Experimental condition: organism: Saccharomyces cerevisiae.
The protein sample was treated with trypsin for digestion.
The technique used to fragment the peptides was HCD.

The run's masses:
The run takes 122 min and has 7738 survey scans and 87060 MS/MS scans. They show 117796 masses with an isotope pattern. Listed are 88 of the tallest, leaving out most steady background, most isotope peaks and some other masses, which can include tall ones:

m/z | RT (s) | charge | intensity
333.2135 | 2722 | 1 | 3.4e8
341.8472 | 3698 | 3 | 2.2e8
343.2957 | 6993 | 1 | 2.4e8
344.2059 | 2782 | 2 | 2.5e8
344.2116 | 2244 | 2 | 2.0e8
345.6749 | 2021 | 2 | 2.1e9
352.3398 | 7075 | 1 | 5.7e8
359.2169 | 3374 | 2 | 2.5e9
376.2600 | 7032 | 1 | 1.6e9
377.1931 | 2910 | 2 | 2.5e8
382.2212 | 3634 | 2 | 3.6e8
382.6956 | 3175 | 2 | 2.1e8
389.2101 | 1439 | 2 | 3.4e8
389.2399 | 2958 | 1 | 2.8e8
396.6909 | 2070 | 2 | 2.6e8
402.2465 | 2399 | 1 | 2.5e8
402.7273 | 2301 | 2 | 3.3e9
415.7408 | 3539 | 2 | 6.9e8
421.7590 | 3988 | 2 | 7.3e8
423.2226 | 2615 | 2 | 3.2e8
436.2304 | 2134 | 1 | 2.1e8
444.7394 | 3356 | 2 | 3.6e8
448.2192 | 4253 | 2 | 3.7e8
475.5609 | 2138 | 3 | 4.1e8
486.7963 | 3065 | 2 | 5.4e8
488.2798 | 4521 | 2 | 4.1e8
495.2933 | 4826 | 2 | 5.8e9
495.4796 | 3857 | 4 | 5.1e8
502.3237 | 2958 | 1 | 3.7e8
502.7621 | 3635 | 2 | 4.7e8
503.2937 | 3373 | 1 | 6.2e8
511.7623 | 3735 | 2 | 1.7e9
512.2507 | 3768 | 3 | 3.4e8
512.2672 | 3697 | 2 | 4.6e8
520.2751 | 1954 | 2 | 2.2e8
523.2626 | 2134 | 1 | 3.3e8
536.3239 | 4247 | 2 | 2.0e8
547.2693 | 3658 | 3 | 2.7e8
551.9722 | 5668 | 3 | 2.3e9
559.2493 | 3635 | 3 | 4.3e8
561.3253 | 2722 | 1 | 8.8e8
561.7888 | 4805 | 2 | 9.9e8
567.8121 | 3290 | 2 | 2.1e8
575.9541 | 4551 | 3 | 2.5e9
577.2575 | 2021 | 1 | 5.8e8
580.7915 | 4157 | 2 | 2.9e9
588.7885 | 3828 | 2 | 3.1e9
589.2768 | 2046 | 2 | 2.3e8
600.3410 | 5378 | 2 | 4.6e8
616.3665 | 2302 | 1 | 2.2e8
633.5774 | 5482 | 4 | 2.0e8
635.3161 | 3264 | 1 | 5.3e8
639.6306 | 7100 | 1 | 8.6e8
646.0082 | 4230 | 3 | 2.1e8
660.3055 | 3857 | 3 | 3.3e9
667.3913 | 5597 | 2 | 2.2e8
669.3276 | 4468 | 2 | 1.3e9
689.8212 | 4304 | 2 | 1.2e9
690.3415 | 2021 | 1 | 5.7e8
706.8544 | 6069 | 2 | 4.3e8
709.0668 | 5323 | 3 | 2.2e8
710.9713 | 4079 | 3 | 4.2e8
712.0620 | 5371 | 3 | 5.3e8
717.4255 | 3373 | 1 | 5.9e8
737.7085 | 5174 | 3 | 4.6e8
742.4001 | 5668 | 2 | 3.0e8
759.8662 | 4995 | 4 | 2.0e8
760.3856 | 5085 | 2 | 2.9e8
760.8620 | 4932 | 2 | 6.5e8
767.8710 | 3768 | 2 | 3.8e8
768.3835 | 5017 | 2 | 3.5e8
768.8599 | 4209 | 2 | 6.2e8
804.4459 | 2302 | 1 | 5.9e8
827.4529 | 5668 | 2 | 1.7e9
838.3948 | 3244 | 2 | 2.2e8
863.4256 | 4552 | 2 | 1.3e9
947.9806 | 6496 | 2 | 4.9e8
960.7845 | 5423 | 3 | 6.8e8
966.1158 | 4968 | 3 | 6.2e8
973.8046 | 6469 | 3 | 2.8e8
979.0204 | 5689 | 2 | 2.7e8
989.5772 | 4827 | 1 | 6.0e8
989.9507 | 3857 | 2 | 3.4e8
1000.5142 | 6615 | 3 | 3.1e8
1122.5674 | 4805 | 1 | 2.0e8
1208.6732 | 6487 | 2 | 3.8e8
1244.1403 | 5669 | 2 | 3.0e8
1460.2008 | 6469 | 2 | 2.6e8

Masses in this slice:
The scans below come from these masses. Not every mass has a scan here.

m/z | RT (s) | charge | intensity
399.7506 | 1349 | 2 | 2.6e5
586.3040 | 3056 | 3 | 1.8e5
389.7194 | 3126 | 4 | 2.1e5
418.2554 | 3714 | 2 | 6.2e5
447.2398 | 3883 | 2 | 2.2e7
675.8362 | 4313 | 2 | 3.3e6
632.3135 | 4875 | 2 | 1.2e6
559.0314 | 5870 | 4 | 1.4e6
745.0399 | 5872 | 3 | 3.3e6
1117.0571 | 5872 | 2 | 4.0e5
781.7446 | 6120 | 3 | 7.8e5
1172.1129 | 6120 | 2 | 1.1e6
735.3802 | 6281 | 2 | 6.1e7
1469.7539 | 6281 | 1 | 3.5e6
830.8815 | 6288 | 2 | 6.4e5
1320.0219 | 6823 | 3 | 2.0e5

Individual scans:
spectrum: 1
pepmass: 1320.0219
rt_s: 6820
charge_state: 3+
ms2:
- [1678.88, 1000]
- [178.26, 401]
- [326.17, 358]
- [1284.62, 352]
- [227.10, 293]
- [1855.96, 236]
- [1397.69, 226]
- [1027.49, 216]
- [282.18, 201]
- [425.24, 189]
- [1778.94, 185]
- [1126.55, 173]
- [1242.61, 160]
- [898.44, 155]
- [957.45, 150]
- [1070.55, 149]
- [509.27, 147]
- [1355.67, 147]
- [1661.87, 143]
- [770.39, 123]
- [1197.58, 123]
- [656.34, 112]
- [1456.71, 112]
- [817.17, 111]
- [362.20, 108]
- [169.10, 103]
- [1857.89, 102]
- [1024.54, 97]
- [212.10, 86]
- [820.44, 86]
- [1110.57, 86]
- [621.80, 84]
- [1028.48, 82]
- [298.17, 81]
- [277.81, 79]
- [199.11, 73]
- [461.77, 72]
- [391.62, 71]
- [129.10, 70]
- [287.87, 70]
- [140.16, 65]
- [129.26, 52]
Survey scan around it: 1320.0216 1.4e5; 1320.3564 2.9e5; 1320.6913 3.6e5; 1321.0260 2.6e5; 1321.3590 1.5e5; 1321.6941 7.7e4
Best match: KVASNEAEQLGDLTTLANPEVVPAIISAVENQFFSQK
Probability: 0.90
Interpreted peaks:
ion	m/z
y3	362.20
y4	509.27
y5	656.34
y7	898.44
y8	1027.49
y9	1126.55
y10	1197.58
y11	1284.62
y12	1397.69
y15	1678.88
b9	957.45
b10	1070.55
b12	1242.61
b12^2	621.80
b13	1355.67
b14	1456.71
b18	1855.96
y1-H2O	129.10
y15-NH3	1661.87
b3-NH3	282.18
b15-H2O^2	770.39
internal-PA	169.10
internal-PE-CO	199.11
internal-NP	212.10
internal-PE	227.10
internal-PEV	326.17
internal-PEVV	425.24

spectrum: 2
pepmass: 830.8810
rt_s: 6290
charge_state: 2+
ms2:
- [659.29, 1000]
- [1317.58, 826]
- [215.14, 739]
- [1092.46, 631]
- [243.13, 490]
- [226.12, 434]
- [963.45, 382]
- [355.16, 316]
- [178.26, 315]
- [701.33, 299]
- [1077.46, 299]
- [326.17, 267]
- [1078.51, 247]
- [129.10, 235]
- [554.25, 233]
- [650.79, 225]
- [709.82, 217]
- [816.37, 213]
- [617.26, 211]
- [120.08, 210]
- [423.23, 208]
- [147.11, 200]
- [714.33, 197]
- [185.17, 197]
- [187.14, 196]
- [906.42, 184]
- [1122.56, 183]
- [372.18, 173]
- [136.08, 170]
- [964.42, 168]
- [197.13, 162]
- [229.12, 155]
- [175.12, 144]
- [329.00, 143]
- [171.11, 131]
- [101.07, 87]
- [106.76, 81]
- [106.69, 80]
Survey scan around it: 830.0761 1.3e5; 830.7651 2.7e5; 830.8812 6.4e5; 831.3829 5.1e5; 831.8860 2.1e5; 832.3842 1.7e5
Best match: ELTPQEFDFMFEK
Probability: 0.99
Interpreted peaks:
ion	m/z
y1	147.11
y3	423.23
y5	701.33
y6	816.37
y7	963.45
y8	1092.46
y10	1317.58
y10^2	659.29
y11^2	709.82
b2	243.13
y1-H2O	129.10
y10-NH3^2	650.79
b3-H2O	326.17
a2	215.14
internal-PQ	226.12
internal-PQE	355.16
imm(Q)	101.07
imm(F)	120.08

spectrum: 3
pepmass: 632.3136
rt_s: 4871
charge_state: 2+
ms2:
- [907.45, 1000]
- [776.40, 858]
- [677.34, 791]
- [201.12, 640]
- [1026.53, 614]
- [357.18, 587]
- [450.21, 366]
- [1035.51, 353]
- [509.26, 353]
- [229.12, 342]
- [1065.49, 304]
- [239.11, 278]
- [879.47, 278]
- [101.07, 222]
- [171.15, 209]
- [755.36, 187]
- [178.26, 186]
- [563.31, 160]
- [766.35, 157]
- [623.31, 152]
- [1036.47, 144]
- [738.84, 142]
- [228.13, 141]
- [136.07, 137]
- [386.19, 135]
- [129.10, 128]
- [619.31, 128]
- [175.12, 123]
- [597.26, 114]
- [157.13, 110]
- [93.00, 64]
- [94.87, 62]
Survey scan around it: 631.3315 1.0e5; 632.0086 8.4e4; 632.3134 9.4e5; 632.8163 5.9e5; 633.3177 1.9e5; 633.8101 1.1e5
Best match: DLQMVNITC[+71.0371]R
Probability: 0.90
Interpreted peaks:
ion	m/z
y1	175.12
y3	450.21
y5	677.34
y6	776.40
y7	907.45
y8	1035.51
b2	229.12
b3	357.18
a2	201.12
parent-H2O^2	623.31
internal-NI	228.13
imm(Q)	101.07

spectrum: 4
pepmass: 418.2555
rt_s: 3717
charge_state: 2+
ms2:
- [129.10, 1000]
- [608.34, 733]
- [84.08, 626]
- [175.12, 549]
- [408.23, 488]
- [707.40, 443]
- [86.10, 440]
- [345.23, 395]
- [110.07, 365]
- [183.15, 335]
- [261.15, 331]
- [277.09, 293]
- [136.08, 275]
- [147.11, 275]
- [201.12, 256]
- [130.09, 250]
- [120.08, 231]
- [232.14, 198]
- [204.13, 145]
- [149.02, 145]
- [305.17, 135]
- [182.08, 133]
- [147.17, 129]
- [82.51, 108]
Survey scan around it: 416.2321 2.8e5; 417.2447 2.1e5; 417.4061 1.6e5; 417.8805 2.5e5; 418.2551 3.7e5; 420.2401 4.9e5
Best match: KVSIFGGK
Probability: 0.99
Interpreted peaks:
ion	m/z
y1	147.11
y2	204.13
y3	261.15
y4	408.23
y6	608.34
y7	707.40
y1-H2O	129.10
y1-NH3	130.09
internal-SI	201.12
imm(K-NH3)	84.08
imm(L/I)	86.10
imm(F)	120.08

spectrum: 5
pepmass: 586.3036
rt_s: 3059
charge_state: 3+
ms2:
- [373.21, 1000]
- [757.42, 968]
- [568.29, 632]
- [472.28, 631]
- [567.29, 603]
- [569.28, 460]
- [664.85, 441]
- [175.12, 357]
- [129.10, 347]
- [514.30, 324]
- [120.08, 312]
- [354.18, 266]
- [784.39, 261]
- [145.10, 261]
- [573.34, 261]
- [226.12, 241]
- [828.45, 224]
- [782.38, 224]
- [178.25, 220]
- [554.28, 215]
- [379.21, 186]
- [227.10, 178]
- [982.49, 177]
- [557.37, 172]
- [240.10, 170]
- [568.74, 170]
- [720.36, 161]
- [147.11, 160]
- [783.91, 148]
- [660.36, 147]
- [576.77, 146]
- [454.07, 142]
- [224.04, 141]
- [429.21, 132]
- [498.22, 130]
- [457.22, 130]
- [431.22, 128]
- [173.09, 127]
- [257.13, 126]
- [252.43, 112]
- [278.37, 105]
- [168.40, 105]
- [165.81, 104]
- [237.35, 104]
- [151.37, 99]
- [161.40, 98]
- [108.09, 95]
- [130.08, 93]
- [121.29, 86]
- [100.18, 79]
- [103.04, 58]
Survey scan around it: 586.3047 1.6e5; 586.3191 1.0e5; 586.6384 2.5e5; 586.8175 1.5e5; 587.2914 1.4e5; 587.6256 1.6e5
Best match: TAQQPQQFAPSPSNKK
Probability: 0.99
Interpreted peaks:
ion	m/z
y1	147.11
y5	573.34
y6	660.36
y7	757.42
y7^2	379.21
y8	828.45
y12^2	664.85
b2	173.09
b4	429.21
b7	782.38
y1-H2O	129.10
y1-NH3	130.08
y13-NH3^2	720.36
y14-H2O^2	783.91
y14-NH3^2	784.39
b9-H2O	982.49
a2	145.10
internal-QQP	354.18
imm(F)	120.08

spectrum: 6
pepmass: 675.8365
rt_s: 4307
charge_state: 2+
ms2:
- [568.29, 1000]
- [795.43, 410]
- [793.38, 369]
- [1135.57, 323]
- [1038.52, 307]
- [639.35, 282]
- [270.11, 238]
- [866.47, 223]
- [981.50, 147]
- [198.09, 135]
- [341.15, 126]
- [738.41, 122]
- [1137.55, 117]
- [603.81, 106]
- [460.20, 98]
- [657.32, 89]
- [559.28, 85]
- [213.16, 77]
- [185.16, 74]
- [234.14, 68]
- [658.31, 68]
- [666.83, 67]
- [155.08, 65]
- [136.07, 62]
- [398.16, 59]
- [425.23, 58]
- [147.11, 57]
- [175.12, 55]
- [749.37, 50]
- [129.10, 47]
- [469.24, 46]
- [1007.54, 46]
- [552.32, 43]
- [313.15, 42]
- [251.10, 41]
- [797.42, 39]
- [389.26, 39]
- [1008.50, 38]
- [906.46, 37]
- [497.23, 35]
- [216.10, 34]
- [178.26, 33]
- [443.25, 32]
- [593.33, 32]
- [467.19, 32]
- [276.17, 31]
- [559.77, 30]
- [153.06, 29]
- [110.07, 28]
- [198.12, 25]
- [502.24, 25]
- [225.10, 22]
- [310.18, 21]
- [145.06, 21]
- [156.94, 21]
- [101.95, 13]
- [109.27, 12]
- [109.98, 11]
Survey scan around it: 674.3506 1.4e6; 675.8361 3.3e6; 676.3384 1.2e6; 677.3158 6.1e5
Best match: GSAPGDAGVSYLTR
Probability: 0.99
Interpreted peaks:
ion	m/z
y1	175.12
y2	276.17
y4	552.32
y5	639.35
y6	738.41
y7	795.43
y8	866.47
y9	981.50
y10	1038.52
y11	1135.57
y11^2	568.29
y12^2	603.81
b2	145.06
b3	216.10
b4	313.15
y11-H2O^2	559.28
y11-NH3^2	559.77
b3-H2O	198.09
b6-H2O	467.19
parent-H2O^2	666.83
internal-PG	155.08
internal-PGD	270.11
internal-APGD	341.15
internal-PGDAG	398.16
internal-PGDAGV	497.23
imm(Y)	136.07

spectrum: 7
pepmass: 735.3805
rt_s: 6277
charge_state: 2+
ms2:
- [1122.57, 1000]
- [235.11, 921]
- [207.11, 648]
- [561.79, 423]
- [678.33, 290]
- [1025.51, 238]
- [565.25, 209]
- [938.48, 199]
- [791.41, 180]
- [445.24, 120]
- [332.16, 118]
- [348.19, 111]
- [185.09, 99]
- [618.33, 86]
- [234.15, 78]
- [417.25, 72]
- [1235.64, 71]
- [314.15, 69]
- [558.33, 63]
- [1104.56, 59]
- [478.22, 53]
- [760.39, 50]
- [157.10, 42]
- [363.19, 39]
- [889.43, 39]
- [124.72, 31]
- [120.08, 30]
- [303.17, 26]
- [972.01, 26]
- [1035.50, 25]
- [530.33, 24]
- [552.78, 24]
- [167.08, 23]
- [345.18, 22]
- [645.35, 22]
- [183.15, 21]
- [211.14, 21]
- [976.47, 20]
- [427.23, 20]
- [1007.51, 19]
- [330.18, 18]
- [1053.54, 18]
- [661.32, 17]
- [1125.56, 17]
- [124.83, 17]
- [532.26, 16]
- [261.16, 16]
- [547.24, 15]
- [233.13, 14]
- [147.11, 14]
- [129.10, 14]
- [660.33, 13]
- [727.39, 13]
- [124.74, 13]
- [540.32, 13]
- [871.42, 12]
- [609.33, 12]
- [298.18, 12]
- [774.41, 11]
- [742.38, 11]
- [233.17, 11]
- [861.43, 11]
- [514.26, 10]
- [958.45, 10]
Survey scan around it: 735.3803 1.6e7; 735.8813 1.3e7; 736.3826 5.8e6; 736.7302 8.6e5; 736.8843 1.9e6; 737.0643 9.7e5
Best match: SFLPSFILSDESK
Probability: 0.99
Interpreted peaks:
ion	m/z
y1	147.11
y2	234.15
y3	363.19
y4	478.22
y5	565.25
y6	678.33
y7	791.41
y8	938.48
y9	1025.51
y10	1122.57
y10^2	561.79
y11	1235.64
y11^2	618.33
b2	235.11
b3	348.19
b4	445.24
y1-H2O	129.10
y3-H2O	345.18
y5-H2O	547.24
y9-H2O	1007.51
y10-H2O	1104.56
y10-H2O^2	552.78
y11-H2O^2	609.33
b3-H2O	330.18
b4-H2O	427.23
b5-H2O	514.26
a2	207.11
a4	417.25
internal-PS-CO	157.10
internal-PS-H2O	167.08
internal-LP-CO	183.15
internal-PS	185.09
internal-LP	211.14
internal-FL-CO	233.17
internal-FL	261.16
internal-LPS	298.18
internal-PSF-H2O	314.15
internal-PSF	332.16
internal-PSFIL	558.33
imm(F)	120.08

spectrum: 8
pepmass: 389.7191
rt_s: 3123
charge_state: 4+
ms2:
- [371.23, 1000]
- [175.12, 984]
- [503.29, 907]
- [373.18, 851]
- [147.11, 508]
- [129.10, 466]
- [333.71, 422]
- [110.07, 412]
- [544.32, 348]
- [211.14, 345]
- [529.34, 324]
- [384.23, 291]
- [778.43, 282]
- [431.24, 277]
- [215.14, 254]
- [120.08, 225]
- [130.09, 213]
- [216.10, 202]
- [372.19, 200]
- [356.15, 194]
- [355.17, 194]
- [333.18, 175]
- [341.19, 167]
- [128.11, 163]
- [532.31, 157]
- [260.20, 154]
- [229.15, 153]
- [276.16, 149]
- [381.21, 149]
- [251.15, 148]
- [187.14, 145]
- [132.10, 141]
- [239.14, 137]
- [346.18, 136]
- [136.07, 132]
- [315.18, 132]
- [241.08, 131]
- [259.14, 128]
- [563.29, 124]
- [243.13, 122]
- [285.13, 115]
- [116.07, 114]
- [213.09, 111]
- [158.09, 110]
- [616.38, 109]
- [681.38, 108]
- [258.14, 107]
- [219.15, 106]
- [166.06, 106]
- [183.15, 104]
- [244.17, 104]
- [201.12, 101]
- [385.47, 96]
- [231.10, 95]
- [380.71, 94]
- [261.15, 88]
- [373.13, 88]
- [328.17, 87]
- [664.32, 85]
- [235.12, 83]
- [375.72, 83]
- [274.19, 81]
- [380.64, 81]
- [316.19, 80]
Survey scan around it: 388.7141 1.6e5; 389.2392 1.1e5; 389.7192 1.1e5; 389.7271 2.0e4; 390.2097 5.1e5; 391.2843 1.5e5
Best match: RISHGNLPHLQQR
Probability: 0.99
Interpreted peaks:
ion	m/z
y1	175.12
y3	431.24
y4	544.32
y5	681.38
y5^2	341.19
y8^2	503.29
b6^2	333.18
b7	778.43
y1-NH3	158.09
b7-H2O^2	380.71
b7-NH3^2	381.21
parent-NH3^4	385.47
imm(H)	110.07

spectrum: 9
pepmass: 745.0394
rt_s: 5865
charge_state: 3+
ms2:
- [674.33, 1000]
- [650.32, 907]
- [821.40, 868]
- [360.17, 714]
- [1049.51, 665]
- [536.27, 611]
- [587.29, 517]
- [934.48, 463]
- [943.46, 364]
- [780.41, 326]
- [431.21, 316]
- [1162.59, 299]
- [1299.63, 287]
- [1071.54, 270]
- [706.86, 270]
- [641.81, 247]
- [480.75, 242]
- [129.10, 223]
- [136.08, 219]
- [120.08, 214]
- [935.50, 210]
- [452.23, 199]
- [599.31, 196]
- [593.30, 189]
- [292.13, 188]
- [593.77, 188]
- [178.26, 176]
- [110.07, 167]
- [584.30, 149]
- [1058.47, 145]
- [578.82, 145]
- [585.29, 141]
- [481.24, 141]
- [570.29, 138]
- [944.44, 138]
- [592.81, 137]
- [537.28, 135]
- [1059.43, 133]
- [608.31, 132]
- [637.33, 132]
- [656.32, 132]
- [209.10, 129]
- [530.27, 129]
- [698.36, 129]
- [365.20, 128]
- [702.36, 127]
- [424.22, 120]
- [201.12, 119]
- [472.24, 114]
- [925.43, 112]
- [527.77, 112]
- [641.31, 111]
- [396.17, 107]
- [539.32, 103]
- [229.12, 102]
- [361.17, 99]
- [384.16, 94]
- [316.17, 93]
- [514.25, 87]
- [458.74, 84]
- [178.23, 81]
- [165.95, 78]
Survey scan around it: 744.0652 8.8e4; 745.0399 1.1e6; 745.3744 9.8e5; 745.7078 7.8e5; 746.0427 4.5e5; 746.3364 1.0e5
Best match: LKDNHATYQLDLFSGVAHGF
Probability: 0.99
Interpreted peaks:
ion	m/z
y3	360.17
y4	431.21
y5	530.27
y6	587.29
y7	674.33
y8	821.40
y9	934.48
y10	1049.51
y11	1162.59
b5	608.31
b7	780.41
b8	943.46
b8^2	472.24
b9	1071.54
b9^2	536.27
b10^2	592.81
b11	1299.63
b11^2	650.32
b12^2	706.86
y7-H2O	656.32
y9-H2O^2	458.74
b10-NH3^2	584.30
b11-H2O^2	641.31
b11-NH3^2	641.81
b12-NH3^2	698.36
internal-LD-CO	201.12
internal-HA	209.10
internal-LD	229.12
internal-YQ	292.13
internal-GVAH	365.20
imm(H)	110.07
imm(F)	120.08
imm(Y)	136.08

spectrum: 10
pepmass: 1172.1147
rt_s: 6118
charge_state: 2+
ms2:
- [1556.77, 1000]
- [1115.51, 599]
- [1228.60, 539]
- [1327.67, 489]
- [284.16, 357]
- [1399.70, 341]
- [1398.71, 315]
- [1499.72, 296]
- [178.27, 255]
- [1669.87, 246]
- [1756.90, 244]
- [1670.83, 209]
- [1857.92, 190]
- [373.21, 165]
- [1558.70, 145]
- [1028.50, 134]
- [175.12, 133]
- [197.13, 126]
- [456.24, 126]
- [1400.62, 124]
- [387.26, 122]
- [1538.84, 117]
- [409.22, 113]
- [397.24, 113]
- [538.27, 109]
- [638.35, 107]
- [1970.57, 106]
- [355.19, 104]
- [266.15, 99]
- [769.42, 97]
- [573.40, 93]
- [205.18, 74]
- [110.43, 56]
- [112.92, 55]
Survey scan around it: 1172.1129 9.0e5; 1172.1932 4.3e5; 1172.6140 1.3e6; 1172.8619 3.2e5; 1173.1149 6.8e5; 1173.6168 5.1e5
Best match: ITSIATSLGTAVISNQTFEYAR
Probability: 0.99
Interpreted peaks:
ion	m/z
y1	175.12
y3	409.22
y4	538.27
y8	1028.50
y9	1115.51
y10	1228.60
y11	1327.67
y12	1398.71
y14	1556.77
y15	1669.87
y16	1756.90
y17	1857.92
b2-H2O	197.13
b3-H2O	284.16
b4-H2O	397.24
internal-TSIA	373.21

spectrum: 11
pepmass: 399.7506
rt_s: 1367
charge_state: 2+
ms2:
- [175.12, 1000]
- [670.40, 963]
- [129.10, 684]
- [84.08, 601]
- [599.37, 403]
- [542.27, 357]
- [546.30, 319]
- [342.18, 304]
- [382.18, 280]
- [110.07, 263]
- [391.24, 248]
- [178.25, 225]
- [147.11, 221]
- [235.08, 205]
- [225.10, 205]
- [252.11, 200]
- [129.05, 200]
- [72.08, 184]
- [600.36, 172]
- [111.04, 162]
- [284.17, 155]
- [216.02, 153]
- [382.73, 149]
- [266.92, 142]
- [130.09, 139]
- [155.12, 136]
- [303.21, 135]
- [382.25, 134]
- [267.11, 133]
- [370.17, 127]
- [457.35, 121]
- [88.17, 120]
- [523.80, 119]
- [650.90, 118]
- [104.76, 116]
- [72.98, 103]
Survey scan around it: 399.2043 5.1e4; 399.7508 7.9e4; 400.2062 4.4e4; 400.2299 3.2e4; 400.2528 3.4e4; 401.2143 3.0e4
Best match: KAARPQK
Probability: 0.95
Interpreted peaks:
ion	m/z
y1	147.11
y5	599.37
y6	670.40
y1-H2O	129.10
y1-NH3	130.09
parent-NH3^2	391.24
imm(K-NH3)	84.08

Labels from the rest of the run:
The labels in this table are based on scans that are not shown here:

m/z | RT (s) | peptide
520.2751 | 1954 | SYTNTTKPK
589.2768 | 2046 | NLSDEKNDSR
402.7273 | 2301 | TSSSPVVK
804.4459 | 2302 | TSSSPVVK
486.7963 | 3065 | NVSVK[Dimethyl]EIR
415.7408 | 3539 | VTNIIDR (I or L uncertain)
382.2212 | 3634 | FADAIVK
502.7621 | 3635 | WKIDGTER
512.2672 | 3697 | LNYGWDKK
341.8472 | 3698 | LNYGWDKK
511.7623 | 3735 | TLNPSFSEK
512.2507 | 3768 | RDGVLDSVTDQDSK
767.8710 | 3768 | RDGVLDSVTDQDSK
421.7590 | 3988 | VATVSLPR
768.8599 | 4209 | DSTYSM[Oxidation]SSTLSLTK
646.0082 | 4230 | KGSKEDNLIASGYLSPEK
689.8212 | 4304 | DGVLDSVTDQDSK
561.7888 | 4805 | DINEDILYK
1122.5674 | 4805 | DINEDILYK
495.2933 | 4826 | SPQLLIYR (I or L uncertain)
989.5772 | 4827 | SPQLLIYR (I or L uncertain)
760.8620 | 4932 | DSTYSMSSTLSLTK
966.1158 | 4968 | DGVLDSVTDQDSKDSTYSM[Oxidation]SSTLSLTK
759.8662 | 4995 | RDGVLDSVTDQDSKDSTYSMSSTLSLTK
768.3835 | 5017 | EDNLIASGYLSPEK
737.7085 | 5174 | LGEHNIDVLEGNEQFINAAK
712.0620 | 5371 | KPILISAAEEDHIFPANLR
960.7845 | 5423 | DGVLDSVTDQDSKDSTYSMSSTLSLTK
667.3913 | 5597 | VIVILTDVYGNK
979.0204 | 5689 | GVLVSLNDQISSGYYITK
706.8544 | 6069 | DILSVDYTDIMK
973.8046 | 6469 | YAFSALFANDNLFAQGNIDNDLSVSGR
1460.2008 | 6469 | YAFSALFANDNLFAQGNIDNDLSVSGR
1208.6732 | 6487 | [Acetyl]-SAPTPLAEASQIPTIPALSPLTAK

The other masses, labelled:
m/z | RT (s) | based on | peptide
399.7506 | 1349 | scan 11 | KAARPQK
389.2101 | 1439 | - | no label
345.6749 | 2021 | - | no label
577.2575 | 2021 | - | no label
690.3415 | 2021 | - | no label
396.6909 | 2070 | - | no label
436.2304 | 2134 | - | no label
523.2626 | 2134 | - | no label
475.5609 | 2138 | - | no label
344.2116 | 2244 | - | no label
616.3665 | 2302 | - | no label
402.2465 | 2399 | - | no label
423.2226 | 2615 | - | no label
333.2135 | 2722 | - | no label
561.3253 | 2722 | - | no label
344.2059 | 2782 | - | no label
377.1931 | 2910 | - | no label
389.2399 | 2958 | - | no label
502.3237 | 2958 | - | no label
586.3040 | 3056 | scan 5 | TAQQPQQFAPSPSNKK
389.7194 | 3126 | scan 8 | RISHGNLPHLQQR
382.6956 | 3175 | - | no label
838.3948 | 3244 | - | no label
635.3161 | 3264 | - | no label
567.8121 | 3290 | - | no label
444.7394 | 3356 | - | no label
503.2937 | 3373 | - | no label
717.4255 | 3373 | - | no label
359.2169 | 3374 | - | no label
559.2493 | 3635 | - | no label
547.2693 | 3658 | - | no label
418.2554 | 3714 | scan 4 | KVSIFGGK
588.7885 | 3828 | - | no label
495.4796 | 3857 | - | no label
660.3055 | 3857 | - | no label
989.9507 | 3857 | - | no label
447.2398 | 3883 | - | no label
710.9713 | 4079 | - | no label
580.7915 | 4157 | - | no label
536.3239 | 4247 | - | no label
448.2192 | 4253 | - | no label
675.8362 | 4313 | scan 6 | GSAPGDAGVSYLTR
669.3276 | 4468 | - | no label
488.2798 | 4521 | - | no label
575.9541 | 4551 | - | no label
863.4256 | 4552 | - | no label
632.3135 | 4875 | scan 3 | DLQMVNITC[+71.0371]R
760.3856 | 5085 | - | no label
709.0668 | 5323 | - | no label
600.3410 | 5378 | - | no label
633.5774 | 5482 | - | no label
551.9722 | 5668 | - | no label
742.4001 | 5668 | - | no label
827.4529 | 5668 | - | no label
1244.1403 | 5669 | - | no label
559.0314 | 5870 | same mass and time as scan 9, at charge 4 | LKDNHATYQLDLFSGVAHGF
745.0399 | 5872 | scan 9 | LKDNHATYQLDLFSGVAHGF
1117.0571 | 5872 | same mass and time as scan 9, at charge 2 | LKDNHATYQLDLFSGVAHGF
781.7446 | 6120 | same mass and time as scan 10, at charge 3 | ITSIATSLGTAVISNQTFEYAR
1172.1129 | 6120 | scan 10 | ITSIATSLGTAVISNQTFEYAR
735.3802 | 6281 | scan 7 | SFLPSFILSDESK
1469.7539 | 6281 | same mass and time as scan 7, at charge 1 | SFLPSFILSDESK
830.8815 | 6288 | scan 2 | ELTPQEFDFMFEK
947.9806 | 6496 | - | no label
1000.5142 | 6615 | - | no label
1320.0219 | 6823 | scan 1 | KVASNEAEQLGDLTTLANPEVVPAIISAVENQFFSQK
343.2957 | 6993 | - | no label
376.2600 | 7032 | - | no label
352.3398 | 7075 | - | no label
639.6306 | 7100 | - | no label